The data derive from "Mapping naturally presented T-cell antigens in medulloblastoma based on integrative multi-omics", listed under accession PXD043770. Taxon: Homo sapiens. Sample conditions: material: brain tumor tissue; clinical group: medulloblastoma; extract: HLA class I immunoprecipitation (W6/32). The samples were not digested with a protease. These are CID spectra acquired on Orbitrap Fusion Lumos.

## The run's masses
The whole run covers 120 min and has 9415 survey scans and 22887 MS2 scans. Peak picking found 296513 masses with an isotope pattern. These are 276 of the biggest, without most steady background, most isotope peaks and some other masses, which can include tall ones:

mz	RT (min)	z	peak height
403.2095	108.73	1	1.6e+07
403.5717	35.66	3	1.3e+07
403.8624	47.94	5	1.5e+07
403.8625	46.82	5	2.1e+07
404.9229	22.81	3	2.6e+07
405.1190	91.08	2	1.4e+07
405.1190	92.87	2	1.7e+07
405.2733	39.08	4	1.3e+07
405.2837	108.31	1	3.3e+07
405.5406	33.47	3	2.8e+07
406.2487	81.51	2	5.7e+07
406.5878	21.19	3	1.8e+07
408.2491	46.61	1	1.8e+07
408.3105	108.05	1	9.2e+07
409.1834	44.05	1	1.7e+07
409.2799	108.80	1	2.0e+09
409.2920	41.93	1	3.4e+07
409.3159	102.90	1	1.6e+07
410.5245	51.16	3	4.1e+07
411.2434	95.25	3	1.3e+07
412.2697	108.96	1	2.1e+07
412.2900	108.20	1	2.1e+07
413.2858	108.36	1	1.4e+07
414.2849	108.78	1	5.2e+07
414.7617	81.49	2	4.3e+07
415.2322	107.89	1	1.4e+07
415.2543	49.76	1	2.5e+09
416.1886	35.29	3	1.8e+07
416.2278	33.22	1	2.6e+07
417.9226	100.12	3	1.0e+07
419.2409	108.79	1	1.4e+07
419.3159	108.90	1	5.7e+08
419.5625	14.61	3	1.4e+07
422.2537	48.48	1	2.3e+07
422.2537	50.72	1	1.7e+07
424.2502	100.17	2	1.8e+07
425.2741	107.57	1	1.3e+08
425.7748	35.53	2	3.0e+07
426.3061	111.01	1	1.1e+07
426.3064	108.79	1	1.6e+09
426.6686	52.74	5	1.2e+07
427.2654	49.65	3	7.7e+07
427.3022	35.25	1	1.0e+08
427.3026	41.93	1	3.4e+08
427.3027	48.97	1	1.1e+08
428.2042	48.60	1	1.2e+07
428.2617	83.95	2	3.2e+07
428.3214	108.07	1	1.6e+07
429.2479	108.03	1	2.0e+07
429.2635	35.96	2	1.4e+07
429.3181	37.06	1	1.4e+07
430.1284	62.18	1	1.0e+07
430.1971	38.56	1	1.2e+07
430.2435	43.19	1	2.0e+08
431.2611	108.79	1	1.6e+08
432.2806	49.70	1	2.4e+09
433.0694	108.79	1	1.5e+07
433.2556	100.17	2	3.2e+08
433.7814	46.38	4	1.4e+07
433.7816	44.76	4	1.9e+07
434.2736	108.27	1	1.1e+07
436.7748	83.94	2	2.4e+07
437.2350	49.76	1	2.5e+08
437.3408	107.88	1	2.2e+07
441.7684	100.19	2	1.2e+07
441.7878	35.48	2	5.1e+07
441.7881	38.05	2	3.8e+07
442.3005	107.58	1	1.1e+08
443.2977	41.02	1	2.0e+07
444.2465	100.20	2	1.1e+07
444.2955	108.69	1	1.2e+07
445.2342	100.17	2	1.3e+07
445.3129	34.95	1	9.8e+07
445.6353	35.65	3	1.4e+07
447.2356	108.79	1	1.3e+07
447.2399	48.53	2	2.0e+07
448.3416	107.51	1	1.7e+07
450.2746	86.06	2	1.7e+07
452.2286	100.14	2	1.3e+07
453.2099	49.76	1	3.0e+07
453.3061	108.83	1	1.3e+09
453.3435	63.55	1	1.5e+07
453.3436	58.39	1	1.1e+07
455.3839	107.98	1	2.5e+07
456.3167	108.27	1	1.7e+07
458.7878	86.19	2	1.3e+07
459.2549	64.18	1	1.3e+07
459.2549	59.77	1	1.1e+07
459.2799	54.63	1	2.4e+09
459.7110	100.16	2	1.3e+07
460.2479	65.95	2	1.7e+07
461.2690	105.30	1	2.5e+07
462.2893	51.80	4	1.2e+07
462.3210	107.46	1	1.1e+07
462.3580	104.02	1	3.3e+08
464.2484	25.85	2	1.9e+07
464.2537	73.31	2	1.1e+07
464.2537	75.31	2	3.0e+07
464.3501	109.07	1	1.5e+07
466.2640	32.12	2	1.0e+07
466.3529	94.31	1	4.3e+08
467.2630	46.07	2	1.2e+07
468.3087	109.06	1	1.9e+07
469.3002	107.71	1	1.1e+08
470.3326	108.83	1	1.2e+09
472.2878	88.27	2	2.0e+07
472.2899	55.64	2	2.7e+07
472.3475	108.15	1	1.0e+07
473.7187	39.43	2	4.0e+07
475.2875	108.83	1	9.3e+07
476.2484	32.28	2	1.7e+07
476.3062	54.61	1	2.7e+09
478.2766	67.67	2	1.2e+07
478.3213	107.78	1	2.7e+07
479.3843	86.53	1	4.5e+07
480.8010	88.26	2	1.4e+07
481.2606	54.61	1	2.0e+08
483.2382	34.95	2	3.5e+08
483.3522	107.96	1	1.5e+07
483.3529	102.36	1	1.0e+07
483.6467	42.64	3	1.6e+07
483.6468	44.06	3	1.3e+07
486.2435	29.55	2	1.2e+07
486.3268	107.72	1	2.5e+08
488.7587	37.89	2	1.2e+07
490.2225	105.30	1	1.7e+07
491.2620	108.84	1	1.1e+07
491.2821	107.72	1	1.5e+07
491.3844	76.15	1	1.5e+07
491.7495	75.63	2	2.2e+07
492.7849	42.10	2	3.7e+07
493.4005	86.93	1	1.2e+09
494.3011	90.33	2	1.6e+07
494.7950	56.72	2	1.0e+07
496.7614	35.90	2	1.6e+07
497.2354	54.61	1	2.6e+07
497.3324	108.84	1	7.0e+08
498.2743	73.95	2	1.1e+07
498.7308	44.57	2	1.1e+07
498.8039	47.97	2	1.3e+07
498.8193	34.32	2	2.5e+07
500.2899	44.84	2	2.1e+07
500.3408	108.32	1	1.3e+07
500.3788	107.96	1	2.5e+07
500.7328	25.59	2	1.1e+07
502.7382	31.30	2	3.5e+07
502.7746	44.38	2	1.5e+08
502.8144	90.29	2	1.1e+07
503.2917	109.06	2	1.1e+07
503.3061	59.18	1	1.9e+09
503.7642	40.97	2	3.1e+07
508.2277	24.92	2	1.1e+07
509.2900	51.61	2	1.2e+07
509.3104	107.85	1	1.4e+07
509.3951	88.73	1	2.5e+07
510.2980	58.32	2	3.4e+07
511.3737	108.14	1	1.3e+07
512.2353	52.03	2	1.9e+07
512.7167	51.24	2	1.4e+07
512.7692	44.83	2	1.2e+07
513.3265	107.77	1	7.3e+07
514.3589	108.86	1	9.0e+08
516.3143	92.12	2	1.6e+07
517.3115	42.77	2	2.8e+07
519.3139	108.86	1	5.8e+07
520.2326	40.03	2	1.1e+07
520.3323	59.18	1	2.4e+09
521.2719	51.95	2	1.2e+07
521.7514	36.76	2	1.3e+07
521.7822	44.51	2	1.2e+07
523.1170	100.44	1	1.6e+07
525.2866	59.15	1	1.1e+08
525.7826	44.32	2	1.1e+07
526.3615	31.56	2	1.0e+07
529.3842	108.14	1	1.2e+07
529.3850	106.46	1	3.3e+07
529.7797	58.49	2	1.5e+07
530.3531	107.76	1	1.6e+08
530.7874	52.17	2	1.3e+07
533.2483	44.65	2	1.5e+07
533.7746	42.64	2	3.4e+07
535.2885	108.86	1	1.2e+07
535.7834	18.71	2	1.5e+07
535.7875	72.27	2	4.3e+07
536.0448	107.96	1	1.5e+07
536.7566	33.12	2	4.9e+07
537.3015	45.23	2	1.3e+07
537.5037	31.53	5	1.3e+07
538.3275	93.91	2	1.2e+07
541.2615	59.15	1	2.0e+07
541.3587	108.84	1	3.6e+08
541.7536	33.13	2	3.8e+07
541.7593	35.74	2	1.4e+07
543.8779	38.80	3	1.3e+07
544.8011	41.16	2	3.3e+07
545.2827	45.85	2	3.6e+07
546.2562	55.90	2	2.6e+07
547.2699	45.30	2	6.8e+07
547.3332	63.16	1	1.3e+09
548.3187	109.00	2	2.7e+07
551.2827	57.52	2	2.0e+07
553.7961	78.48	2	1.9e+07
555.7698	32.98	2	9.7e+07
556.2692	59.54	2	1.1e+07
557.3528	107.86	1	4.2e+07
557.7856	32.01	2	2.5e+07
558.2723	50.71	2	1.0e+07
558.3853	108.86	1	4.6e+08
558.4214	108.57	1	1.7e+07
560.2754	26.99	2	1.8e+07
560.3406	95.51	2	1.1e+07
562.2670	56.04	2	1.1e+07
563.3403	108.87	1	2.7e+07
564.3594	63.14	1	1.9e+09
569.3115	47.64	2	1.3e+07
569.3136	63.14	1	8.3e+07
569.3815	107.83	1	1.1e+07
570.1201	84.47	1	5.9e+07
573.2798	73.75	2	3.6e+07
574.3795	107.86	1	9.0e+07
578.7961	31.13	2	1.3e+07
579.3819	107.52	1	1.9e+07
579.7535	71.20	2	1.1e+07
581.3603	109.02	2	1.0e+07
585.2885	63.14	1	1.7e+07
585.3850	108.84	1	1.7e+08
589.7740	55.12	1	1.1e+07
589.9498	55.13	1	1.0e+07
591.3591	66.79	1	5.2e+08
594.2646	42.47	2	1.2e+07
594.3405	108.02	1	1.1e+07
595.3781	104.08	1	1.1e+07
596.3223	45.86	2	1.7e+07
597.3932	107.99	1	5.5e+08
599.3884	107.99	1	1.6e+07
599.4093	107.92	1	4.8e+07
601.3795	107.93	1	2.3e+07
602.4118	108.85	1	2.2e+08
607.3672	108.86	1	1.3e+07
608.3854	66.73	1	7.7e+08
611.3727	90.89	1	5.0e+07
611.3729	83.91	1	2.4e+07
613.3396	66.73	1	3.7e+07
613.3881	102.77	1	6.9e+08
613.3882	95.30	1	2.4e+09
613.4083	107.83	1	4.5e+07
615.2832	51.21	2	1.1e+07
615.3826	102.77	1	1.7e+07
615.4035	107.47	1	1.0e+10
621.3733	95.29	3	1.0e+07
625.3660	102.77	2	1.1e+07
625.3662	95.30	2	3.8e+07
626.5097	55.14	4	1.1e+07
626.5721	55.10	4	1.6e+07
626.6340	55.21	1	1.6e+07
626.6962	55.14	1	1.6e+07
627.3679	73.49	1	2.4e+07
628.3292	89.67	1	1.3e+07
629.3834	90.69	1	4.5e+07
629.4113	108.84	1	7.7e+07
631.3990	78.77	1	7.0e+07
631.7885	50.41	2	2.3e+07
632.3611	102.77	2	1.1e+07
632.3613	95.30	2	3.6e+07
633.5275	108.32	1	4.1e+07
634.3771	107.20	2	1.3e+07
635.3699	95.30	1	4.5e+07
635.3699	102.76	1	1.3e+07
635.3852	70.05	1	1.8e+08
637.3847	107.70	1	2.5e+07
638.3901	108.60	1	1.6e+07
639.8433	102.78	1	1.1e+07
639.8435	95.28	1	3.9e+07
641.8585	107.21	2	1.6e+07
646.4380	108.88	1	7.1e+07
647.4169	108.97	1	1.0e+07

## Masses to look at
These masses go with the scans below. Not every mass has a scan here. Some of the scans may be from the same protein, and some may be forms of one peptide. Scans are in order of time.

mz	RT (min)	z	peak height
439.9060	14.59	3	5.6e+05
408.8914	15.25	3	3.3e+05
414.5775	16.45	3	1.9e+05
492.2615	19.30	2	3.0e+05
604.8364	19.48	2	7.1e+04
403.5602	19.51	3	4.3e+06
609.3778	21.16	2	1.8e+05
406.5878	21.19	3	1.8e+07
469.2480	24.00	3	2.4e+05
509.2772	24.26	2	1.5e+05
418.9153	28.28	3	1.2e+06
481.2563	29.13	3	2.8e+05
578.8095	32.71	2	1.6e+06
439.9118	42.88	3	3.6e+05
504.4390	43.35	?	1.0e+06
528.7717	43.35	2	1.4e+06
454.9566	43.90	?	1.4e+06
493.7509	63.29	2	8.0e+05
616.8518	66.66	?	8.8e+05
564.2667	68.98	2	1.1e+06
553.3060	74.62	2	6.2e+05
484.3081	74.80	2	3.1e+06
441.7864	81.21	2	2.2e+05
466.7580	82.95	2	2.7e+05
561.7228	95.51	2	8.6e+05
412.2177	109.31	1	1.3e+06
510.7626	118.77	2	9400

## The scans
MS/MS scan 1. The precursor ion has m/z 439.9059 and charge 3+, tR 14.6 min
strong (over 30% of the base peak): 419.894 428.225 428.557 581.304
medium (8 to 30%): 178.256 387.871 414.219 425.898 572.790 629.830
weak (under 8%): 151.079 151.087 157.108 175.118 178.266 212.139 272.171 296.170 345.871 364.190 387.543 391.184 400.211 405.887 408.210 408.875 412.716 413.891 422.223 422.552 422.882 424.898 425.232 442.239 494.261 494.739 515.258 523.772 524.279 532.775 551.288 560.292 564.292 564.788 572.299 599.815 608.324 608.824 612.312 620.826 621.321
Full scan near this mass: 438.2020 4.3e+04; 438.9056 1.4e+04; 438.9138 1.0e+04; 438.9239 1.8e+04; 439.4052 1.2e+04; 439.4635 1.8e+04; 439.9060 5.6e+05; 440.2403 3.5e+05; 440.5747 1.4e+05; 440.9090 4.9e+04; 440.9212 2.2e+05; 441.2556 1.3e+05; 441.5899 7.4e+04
Proposed peptides:
- RNHYRRYPR - 99%
Assigned peaks:
157.108  y1-H2O
175.118  y1
272.171  y2
296.170  y4++
364.190  b5++
387.871  y8+++
391.184  b3-NH3
408.210  b3
442.239  b6++
515.258  b7-NH3++
523.772  b7++
524.279  y7++
572.299  b8++
572.790  y8-NH3++
581.304  y8++

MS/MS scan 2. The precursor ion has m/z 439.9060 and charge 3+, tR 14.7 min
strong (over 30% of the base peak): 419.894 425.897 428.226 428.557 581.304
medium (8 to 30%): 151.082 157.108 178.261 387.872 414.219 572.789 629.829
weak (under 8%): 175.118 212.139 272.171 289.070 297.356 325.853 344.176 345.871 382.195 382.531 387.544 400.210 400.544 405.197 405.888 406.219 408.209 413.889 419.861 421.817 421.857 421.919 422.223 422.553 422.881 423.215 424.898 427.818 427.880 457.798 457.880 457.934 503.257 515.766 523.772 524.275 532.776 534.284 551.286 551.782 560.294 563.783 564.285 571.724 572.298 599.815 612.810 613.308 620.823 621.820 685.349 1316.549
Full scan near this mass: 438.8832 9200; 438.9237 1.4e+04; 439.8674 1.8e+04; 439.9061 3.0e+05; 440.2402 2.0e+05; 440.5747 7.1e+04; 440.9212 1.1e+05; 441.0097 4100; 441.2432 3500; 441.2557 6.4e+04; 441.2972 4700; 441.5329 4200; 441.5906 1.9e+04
Same precursor as scan 1 and at about the same time. Shared peaks include that scan's b3, b7++, b8++, y1, y2, y8++ and y8+++.
Proposed peptides:
- RNHYRRYPR - 99%
Assigned peaks:
157.108  y1-H2O
175.118  y1
272.171  y2
387.872  y8+++
408.209  b3
515.766  y7-NH3++
523.772  b7++
524.275  b7++ isotope
563.783  b8-NH3++
564.285  b8-NH3++ isotope
572.298  b8++
572.789  y8-NH3++
581.304  y8++

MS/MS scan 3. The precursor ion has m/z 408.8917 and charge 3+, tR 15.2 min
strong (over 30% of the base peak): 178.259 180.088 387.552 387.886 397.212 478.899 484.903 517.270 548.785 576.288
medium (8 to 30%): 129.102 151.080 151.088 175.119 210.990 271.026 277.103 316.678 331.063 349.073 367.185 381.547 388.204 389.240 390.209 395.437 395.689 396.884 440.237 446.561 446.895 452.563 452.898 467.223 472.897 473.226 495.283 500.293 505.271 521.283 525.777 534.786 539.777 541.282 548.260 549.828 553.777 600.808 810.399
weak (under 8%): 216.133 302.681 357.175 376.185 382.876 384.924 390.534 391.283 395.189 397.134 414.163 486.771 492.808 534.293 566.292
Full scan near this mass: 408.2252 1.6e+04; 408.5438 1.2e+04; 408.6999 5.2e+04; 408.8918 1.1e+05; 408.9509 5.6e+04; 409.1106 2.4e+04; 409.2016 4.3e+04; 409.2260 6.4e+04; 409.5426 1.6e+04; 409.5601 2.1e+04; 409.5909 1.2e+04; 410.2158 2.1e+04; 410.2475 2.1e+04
Proposed peptides:
- KSKAPHWTNR - 99%
Assigned peaks:
175.119  y1
216.133  b2
316.678  b6-NH3++
357.175  y5++
390.209  y3
505.271  y8++
525.777  b9++
539.777  y9-H2O++
548.785  y9++
576.288  y4
810.399  y6

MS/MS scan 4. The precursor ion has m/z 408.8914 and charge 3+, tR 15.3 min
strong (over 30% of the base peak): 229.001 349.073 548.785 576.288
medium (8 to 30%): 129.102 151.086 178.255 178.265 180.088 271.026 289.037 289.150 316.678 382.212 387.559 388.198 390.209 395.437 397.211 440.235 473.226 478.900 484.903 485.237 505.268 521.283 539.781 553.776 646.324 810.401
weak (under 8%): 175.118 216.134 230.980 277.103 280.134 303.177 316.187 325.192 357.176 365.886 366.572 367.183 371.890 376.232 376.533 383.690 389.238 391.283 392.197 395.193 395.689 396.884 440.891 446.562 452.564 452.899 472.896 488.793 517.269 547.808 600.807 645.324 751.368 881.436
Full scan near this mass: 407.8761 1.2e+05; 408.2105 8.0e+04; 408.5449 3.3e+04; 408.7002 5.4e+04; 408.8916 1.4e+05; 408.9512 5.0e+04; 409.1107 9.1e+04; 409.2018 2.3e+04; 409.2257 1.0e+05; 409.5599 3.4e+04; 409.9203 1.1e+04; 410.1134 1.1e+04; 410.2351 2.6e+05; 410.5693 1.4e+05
Same precursor as scan 3 and at about the same time. The peaks in common include scan 3's b2, y1, y3, y4, y5++, y6, y8++ and y9++.
Proposed peptides:
- KSKAPHWTNR - 99%
Assigned peaks:
175.118  y1
216.134  b2
280.134  y4-NH3++
316.187  b6-H2O++
316.678  b6-NH3++
325.192  b6++
357.176  y5++
390.209  y3
505.268  y8++
539.781  y9-H2O++
548.785  y9++
576.288  y4
810.401  y6
881.436  y7

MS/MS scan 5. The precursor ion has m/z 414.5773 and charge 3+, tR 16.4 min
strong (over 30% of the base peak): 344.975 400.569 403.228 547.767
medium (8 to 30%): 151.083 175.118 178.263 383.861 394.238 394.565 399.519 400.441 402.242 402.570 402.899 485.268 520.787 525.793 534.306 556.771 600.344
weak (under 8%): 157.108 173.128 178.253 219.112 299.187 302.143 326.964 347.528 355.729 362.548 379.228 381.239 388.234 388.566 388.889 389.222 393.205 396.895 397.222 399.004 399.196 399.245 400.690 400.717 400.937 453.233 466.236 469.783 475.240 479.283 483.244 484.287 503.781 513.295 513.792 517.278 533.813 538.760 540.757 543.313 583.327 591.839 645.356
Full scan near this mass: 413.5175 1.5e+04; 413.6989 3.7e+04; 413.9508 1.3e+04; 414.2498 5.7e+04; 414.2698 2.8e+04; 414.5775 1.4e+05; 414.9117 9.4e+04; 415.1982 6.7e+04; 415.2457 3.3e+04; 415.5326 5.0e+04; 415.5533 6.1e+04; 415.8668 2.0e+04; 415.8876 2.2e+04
Proposed peptides:
- RQRRLEVER - 99%
Assigned peaks:
157.108  y1-H2O
175.118  y1
299.187  b4++
355.729  b5++
403.228  y3
469.783  b7++
479.283  y7++
525.793  b8-NH3++
534.306  b8++
543.313  y8++
645.356  y5

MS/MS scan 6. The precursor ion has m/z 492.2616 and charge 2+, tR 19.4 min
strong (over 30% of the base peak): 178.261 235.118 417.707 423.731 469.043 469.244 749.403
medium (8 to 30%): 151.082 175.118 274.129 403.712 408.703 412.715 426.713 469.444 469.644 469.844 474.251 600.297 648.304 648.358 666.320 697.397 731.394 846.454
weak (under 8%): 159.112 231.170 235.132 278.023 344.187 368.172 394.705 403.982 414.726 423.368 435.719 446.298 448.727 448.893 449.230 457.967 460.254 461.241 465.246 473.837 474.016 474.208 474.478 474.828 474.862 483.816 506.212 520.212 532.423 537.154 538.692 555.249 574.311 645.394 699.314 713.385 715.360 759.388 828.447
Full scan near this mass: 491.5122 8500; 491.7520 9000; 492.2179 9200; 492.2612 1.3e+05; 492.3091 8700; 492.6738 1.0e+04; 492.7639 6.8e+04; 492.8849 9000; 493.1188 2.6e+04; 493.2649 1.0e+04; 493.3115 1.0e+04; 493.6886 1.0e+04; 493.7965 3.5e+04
Proposed peptides:
- HPTSDKSVL - 99%
Assigned peaks:
231.170  y2
235.118  b2
368.172  b7-H2O++
414.726  y8-H2O++
417.707  b8-H2O++
423.731  y8++
426.713  b8++
446.298  y4
520.212  b5-H2O
648.304  b6-H2O
648.358  y6
666.320  b6
731.394  y7-H2O
749.403  y7
828.447  y8-H2O
846.454  y8

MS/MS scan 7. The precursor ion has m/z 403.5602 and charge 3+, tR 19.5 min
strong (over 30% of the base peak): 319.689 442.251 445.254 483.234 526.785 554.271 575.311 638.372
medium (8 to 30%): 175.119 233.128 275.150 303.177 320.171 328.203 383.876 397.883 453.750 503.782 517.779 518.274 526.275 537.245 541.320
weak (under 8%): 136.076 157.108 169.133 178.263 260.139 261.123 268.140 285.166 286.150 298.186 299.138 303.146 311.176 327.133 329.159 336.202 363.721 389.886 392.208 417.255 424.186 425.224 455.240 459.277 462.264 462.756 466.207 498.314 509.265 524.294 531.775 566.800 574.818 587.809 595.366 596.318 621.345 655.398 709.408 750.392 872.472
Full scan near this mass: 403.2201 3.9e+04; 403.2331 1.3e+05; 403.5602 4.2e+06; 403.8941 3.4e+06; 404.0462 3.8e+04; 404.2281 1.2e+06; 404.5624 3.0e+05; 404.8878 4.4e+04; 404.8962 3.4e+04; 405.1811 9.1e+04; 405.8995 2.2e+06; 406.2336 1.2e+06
Proposed peptides:
- RYYAPVRQR - 99%
Assigned peaks:
136.076  imm(Y)
157.108  y1-H2O
175.119  y1
285.166  y2-H2O
286.150  y2-NH3
299.138  int YY-CO
303.146  b2-NH3
303.177  y2
319.689  y5-NH3++
320.171  b2
327.133  int YY
328.203  y5++
363.721  y6++
397.883  p-NH3+++
442.251  y3-NH3
445.254  y7++
453.750  b7++
455.240  a3
459.277  y3
466.207  b3-NH3
483.234  b3
509.265  b8-NH3++
517.779  b8++
518.274  y8-NH3++
526.275  a4
526.785  y8++
537.245  b4-NH3
541.320  y4-NH3
554.271  b4
638.372  y5-NH3
655.398  y5
709.408  y6-NH3
750.392  b6
872.472  y7-NH3

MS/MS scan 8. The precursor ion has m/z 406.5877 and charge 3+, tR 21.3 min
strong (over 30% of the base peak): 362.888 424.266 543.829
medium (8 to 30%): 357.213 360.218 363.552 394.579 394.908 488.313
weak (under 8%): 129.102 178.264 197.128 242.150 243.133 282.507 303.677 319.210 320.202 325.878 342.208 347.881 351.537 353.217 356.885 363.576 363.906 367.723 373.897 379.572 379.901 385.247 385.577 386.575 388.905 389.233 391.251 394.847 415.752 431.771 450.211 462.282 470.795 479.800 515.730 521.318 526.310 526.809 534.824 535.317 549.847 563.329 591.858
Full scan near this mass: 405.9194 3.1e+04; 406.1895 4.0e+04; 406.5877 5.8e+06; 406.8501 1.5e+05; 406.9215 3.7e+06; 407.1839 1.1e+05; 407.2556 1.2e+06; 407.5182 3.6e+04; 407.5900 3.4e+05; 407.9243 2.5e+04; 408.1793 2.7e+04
Proposed peptides:
- EIKKRFRQL - 99%
Assigned peaks:
242.150  y2-H2O
243.133  b2
319.210  b5-H2O++
325.878  y7+++
353.217  b3-H2O
360.218  y5++
363.576  y8+++
363.906  y8+++ isotope
415.752  y6-NH3++
424.266  y6++
470.795  b7-H2O++
479.800  b7++
488.313  y7++
534.824  b8-H2O++
535.317  b8-NH3++
543.829  b8++
563.329  y4

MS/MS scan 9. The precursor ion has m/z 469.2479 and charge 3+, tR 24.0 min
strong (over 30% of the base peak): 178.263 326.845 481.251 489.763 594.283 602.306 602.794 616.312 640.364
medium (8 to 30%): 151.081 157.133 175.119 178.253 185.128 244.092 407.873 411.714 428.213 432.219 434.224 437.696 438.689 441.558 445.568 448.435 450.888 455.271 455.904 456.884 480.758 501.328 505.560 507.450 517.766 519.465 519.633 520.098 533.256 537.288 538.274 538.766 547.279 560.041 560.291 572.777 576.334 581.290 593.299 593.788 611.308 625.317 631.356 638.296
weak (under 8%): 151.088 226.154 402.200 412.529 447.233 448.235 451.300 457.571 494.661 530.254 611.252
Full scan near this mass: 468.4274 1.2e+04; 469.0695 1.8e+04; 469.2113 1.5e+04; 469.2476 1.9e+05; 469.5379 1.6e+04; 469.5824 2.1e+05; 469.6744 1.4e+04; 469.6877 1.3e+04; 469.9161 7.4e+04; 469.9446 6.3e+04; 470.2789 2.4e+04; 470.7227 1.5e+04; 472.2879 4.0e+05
Proposed peptides:
- ALQDFRSRQER - 99%
Assigned peaks:
157.133  a2
175.119  y1
185.128  b2
244.092  int QD
407.873  y9+++
428.213  b4
432.219  y3
445.568  y10+++
480.758  y7-H2O++
481.251  y7-NH3++
489.763  y7++
538.274  y8-H2O++
538.766  y8-NH3++
547.279  y8++
602.306  y9-H2O++
602.794  y9-NH3++
611.308  y9++
616.312  b10++

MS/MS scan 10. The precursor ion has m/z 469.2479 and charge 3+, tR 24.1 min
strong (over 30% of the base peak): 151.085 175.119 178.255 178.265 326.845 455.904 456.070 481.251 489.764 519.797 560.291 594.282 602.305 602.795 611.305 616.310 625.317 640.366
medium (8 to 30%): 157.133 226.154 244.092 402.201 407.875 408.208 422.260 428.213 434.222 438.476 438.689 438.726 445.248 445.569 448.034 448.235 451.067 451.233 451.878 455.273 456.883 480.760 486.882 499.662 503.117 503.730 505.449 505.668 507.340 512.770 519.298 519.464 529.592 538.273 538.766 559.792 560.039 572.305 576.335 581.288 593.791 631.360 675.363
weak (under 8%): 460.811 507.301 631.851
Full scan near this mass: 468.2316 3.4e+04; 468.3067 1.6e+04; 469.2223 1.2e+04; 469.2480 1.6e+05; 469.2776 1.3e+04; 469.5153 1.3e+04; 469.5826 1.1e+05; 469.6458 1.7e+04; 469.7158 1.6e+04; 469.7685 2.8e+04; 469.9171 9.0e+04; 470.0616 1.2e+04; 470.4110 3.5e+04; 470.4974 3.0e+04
The same precursor as scan 9 and at about the same time. Recurring here: scan 9's b4, b10++, y1, y7++, y9++, y9+++ and y10+++.
Proposed peptides:
- ALQDFRSRQER - 90%
Assigned peaks:
157.133  a2
175.119  y1
407.875  y9+++
408.208  y9+++ isotope
428.213  b4
445.569  y10+++
480.760  y7-H2O++
481.251  y7-NH3++
489.764  y7++
538.273  y8-H2O++
538.766  y8-NH3++
602.305  y9-H2O++
602.795  y9-NH3++
611.305  y9++
616.310  b10++

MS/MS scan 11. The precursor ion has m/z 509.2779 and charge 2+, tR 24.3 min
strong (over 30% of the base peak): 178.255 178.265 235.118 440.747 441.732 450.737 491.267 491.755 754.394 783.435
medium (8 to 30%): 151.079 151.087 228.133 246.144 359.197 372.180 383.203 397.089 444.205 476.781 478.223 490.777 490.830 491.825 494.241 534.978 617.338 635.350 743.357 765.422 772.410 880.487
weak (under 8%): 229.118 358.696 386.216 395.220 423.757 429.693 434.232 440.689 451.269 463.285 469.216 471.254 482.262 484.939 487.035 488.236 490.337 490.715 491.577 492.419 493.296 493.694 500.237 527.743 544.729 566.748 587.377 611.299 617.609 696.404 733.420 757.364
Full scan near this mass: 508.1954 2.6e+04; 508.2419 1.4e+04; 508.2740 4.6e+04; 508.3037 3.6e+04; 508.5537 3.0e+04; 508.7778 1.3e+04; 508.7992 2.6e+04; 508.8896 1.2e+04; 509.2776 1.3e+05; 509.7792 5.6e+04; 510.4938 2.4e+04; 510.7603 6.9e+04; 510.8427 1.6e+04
Proposed peptides:
- HPSTLVHQV - 99%
Assigned peaks:
228.133  y2-H2O
229.118  y2-NH3
235.118  b2
246.144  y2
383.203  y3
440.747  y8++
441.732  b8-H2O++
450.737  b8++
451.269  int TLVH
617.338  b6-H2O
635.350  b6
696.404  y6
754.394  b7-H2O
765.422  y7-H2O
772.410  b7
783.435  y7
880.487  y8

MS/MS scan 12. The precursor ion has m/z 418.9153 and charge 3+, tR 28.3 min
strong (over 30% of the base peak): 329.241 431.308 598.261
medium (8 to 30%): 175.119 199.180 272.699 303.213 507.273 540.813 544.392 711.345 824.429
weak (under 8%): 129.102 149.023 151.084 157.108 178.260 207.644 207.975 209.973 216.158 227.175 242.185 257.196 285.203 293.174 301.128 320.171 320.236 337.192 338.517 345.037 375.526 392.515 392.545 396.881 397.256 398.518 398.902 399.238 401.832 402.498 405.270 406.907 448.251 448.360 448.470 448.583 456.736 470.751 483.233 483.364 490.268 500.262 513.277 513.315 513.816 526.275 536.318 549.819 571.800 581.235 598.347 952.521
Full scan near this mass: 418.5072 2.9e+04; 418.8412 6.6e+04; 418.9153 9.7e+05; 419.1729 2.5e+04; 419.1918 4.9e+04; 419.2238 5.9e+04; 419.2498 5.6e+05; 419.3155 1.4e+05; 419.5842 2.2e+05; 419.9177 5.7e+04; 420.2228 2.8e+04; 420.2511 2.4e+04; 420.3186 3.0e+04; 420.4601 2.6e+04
Proposed peptides:
- RYYDILKKR - 99%
Assigned peaks:
157.108  y1-H2O
175.119  y1
199.180  int IL-CO
207.644  y3-NH3++
216.158  y3++
227.175  int IL
242.185  int LK
257.196  int KK
272.699  y4++
285.203  y2-H2O
303.213  y2
320.171  b2
329.241  y5++
431.308  y3
483.233  b3
483.364  int ILKK
540.813  b8++
544.392  y4
549.819  y8++
581.235  b4-NH3
598.261  b4
711.345  b5
824.429  b6
952.521  b7

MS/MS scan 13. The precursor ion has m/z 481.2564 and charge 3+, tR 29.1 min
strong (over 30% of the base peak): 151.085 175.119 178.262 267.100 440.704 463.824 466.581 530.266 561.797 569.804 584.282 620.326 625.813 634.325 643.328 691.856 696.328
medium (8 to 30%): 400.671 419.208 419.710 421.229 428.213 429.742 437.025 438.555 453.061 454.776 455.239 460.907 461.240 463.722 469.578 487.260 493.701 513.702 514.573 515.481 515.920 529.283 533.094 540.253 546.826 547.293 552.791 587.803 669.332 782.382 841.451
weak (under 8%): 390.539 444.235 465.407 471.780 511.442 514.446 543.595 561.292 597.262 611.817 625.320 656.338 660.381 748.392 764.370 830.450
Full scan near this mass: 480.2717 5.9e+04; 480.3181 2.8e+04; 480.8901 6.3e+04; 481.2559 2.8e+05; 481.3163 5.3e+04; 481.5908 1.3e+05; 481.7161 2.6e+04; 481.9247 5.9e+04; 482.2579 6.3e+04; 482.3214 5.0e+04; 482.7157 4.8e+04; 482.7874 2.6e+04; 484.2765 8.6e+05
Proposed peptides:
- RYYTPTISRER - 99%
Assigned peaks:
175.119  y1
421.229  y7-NH3++
429.742  y7++
455.239  a3
529.283  y4-H2O
530.266  y4-NH3
547.293  y4
552.791  y9-H2O++
561.292  b9-NH3++
561.797  y9++
569.804  b9++
584.282  b4
625.320  b10-H2O++
625.813  b10-NH3++
634.325  b10++
643.328  y10++
660.381  y5
764.370  b6-H2O
782.382  b6
841.451  y7-NH3

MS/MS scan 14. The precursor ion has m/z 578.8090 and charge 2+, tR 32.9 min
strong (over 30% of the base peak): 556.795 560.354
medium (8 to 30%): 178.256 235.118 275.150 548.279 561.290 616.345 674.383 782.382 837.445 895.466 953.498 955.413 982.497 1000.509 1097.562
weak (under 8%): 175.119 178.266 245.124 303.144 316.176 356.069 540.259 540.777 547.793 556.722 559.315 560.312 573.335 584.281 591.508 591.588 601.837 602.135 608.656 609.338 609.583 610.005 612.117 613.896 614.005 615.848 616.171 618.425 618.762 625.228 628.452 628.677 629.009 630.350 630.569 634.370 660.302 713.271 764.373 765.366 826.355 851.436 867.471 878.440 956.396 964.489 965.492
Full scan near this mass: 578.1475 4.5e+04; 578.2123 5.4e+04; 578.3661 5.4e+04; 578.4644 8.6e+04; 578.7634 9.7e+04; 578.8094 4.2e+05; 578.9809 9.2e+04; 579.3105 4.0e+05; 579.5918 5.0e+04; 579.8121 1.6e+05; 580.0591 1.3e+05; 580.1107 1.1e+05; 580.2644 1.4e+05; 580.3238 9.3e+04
Compared with scan 13, the neutral mass is about 285.14 Da lighter. Recurring here: scan 13's b4, b6 and y1.
Proposed peptides:
- RYYTPTISR - 99%
Assigned peaks:
175.119  y1
245.124  y2-NH3
303.144  b2-NH3
573.335  y5
584.281  b4
674.383  y6
764.373  b6-H2O
782.382  b6
837.445  y7
867.471  a7
878.440  b7-NH3
895.466  b7
964.489  b8-H2O
982.497  b8
1000.509  y8

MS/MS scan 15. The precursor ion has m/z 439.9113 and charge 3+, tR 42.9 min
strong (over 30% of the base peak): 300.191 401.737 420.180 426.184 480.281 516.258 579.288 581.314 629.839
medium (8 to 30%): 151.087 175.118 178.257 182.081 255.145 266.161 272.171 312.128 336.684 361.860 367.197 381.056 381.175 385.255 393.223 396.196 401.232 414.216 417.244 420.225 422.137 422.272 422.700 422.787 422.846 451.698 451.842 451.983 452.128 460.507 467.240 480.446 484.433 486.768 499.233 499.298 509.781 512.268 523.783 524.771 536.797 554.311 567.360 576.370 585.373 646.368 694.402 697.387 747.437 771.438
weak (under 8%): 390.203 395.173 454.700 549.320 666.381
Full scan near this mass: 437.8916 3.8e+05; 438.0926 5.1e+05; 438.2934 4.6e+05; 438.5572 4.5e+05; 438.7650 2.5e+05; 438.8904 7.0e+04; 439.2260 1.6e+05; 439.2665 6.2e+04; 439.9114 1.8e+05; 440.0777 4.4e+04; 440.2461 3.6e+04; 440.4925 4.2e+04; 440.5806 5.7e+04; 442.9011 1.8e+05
Proposed peptides:
- RIMDRFNLPR - 99%
Assigned peaks:
175.118  y1
255.145  y2-NH3
272.171  y2
336.684  b5++
385.255  y3
393.223  y6-NH3++
401.232  b3
401.737  y6++
467.240  b7++
499.233  b4-NH3
499.298  y4
516.258  b4
523.783  b8++
524.771  y8++
581.314  y9++
646.368  y5

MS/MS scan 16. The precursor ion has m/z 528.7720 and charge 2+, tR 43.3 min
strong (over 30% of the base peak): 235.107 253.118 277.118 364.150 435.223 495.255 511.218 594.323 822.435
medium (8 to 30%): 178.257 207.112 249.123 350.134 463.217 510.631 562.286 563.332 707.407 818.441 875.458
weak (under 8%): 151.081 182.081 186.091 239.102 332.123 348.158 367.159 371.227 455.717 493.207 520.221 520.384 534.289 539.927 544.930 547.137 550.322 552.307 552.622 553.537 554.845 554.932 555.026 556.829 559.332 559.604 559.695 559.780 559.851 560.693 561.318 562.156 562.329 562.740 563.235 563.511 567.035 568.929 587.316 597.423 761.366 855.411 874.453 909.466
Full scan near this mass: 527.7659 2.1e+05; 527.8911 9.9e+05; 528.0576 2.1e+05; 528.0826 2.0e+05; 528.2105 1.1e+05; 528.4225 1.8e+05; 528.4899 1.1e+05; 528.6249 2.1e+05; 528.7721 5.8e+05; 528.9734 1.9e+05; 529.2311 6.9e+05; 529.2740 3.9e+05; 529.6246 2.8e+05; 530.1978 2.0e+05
Proposed peptides:
- FSDIVKQGY - 99%
Assigned peaks:
182.081  y1
207.112  a2
235.107  b2
239.102  y2
332.123  b3-H2O
350.134  b3
367.159  y3
435.223  a4
463.217  b4
495.255  y4
534.289  a5
562.286  b5
594.323  y5
707.407  y6
818.441  b7
822.435  y7
875.458  b8
909.466  y8

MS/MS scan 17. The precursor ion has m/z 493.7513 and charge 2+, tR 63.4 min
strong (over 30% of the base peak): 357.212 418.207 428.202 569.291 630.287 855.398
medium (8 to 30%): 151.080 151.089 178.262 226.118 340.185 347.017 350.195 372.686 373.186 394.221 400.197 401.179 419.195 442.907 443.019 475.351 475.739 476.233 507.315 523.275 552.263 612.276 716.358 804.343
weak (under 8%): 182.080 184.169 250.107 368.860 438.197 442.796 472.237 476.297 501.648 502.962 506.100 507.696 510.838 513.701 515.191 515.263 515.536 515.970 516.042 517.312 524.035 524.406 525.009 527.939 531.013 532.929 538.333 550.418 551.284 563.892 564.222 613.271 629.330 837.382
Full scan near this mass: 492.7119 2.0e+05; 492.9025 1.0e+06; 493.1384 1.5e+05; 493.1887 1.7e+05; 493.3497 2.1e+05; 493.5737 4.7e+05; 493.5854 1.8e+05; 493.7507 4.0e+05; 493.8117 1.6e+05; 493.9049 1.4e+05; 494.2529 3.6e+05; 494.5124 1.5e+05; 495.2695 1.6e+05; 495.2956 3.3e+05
Proposed peptides:
- QAAFPDPQL - 99%
Assigned peaks:
226.118  int PQ
340.185  y3-NH3
357.212  y3
400.197  b4-H2O
401.179  b4-NH3
418.207  b4
438.197  int PDPQ
472.237  y4
515.263  b5
551.284  y5-H2O
552.263  y5-NH3
569.291  y5
612.276  b6-H2O
630.287  b6
716.358  y6
837.382  b8-H2O
855.398  b8

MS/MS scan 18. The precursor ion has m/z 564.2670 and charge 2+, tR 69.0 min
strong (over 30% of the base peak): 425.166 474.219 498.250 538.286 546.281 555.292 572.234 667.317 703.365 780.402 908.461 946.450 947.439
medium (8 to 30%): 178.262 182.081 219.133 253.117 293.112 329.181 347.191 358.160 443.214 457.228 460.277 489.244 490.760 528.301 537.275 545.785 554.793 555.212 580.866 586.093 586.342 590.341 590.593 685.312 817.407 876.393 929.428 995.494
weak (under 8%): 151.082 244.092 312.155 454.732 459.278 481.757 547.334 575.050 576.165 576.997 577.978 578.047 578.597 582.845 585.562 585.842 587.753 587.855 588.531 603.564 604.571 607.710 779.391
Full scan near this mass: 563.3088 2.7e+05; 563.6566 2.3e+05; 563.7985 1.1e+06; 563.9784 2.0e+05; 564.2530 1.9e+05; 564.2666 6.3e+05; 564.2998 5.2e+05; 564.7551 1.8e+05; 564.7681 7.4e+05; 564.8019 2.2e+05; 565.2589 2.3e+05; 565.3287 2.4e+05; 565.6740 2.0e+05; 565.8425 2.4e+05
Proposed peptides:
- VVDEIFNEY - 99%
Assigned peaks:
182.081  y1
293.112  y2-H2O
358.160  int DEI
425.166  y3
443.214  b4
457.228  int VDEI
538.286  b5-H2O
555.212  y4-NH3
572.234  y4
685.312  y5
703.365  b6
817.407  b7
929.428  b8-NH3
946.450  b8

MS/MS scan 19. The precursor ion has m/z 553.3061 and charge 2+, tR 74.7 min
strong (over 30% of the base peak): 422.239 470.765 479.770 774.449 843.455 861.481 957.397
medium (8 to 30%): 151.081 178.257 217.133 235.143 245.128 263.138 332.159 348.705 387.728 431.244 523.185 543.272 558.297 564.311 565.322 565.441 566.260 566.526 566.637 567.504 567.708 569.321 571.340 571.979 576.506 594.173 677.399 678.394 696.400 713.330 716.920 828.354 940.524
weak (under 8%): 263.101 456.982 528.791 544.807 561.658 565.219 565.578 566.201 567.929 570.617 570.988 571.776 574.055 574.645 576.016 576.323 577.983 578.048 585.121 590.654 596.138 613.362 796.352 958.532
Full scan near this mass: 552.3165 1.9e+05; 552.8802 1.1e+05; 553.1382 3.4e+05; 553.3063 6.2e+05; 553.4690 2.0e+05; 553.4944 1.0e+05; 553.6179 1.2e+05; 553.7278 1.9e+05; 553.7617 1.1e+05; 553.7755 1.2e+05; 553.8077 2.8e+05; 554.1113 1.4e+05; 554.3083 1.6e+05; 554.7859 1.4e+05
Proposed peptides:
- FPSPIRLEF - 99%
Assigned peaks:
217.133  a2
245.128  b2
332.159  b3
387.728  y6++
422.239  y7-H2O++
431.244  y7++
470.765  b8++
479.770  y8++
564.311  y4
677.399  y5
774.449  y6
861.481  y7
940.524  b8
958.532  y8

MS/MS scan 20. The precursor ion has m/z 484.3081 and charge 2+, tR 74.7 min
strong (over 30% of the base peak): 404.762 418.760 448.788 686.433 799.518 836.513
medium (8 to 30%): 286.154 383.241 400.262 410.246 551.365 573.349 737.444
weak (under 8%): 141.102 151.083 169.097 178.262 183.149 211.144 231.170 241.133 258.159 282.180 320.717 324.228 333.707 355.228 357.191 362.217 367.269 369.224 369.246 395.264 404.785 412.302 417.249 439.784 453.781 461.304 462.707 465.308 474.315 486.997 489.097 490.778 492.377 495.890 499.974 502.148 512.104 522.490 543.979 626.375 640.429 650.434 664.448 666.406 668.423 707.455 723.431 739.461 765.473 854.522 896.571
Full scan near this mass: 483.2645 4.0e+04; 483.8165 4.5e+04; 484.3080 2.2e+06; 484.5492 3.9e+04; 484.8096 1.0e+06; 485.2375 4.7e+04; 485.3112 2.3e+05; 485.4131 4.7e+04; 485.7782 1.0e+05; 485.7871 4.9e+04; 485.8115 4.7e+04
Proposed peptides:
- APLLRWVL - 99%
Assigned peaks:
141.102  a2
169.097  b2
183.149  int PL-CO
211.144  int PL
231.170  y2
258.159  int WV-CO
282.180  b3
286.154  int WV
324.228  int PLL
367.269  a4
369.224  b6++
395.264  b4
400.262  y6++
410.246  b7-NH3++
417.249  y3
418.760  b7++
448.788  y7++
551.365  b5
573.349  y4
666.406  int PLLRW
686.433  y5
737.444  b6
765.473  int PLLRWV
799.518  y6
836.513  b7
896.571  y7

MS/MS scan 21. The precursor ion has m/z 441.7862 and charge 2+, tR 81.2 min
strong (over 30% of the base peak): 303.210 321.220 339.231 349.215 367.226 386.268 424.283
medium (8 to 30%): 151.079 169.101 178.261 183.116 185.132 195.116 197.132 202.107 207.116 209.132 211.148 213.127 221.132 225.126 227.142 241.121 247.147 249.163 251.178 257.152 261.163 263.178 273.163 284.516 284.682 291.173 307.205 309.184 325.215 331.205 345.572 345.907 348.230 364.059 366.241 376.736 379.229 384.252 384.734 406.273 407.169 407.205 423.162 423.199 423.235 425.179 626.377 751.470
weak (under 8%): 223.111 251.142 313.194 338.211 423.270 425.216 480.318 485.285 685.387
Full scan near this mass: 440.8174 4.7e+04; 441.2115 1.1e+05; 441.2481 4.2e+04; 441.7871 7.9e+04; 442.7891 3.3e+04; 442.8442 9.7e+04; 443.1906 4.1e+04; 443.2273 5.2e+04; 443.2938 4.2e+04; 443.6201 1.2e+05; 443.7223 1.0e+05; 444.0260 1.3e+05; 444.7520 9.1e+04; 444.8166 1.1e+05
Proposed peptides:
- VPLGLATVL - 85%
Assigned peaks:
197.132  b2
480.318  b5
751.470  b8

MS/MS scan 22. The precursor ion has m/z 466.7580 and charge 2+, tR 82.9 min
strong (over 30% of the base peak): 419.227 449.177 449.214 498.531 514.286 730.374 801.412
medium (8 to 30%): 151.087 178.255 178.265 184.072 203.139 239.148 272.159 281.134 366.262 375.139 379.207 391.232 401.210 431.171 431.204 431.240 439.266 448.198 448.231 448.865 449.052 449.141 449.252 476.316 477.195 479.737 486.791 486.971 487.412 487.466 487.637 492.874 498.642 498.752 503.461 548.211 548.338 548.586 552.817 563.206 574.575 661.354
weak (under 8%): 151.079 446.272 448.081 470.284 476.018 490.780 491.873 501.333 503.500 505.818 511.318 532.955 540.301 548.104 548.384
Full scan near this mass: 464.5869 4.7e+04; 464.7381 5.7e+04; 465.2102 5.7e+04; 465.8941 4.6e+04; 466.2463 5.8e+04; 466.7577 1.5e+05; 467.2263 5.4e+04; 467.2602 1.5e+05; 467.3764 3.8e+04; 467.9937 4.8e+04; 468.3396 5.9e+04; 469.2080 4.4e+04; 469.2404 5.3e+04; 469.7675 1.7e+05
Proposed peptides:
- SAIFPDVAL - 99%
Assigned peaks:
203.139  y2
272.159  b3
391.232  a4
419.227  b4
514.286  y5
661.354  y6
730.374  b7
801.412  b8

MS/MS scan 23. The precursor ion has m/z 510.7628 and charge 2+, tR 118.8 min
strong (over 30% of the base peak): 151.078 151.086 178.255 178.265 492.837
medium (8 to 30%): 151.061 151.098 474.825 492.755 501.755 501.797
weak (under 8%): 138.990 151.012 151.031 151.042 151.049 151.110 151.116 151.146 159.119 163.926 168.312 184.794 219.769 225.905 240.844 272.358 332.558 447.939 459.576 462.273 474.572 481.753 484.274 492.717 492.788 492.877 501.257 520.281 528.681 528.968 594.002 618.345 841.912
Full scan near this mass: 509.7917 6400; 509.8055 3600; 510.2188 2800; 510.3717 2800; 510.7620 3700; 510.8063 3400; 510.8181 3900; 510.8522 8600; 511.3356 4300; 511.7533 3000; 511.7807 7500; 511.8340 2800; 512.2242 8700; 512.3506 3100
Proposed peptides: unidentified

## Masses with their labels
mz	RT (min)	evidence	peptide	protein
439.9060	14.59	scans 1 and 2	RNHYRRYPR	YBX1
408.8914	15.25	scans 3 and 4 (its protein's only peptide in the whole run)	KSKAPHWTNR	KRIT1 (rests on one peptide)
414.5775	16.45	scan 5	RQRRLEVER	LRRC59
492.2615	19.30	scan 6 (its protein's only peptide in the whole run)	HPTSDKSVL	SYNE1 (rests on one peptide)
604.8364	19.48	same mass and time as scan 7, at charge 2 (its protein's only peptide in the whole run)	RYYAPVRQR	ZMYM3 (rests on one peptide)
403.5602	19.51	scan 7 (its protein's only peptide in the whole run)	RYYAPVRQR	ZMYM3 (rests on one peptide)
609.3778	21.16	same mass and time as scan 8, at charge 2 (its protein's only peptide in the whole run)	EIKKRFRQL	DNAJC8 (rests on one peptide)
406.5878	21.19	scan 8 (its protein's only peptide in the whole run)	EIKKRFRQL	DNAJC8 (rests on one peptide)
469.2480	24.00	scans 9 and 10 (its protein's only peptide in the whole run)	ALQDFRSRQER	PHLDA2 (rests on one peptide)
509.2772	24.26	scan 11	HPSTLVHQV	HIPK1
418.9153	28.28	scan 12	RYYDILKKR	DHX15
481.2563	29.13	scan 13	RYYTPTISRER	PSMB2
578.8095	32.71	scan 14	RYYTPTISR	PSMB2
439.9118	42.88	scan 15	RIMDRFNLPR	DHX15
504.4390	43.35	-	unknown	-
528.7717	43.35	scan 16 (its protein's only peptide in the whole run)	FSDIVKQGY	DOK4 (rests on one peptide)
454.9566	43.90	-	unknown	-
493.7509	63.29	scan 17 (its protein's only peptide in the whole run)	QAAFPDPQL	CFAP161 (rests on one peptide)
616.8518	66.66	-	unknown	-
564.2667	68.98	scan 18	VVDEIFNEY	RTCB
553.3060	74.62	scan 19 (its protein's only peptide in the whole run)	FPSPIRLEF	POLD1 (rests on one peptide)
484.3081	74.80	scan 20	APLLRWVL	HMOX1
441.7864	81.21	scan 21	VPLGLATVL	CHMP7
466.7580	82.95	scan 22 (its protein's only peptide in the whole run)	SAIFPDVAL	SMYD2 (rests on one peptide)
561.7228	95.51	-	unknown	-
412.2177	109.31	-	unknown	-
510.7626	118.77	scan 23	unknown	-

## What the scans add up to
- Scans 12 and 15: 2 peptides of ATP-dependent RNA helicase DHX15 (DHX15, O43143). These scans cover residues 126-134 and 666-675 of its 795 residues.
- Scans 13 and 14: 2 peptides of Proteasome subunit beta type-2 (PSMB2, P49721). These scans cover residues 145-155 of its 201 residues.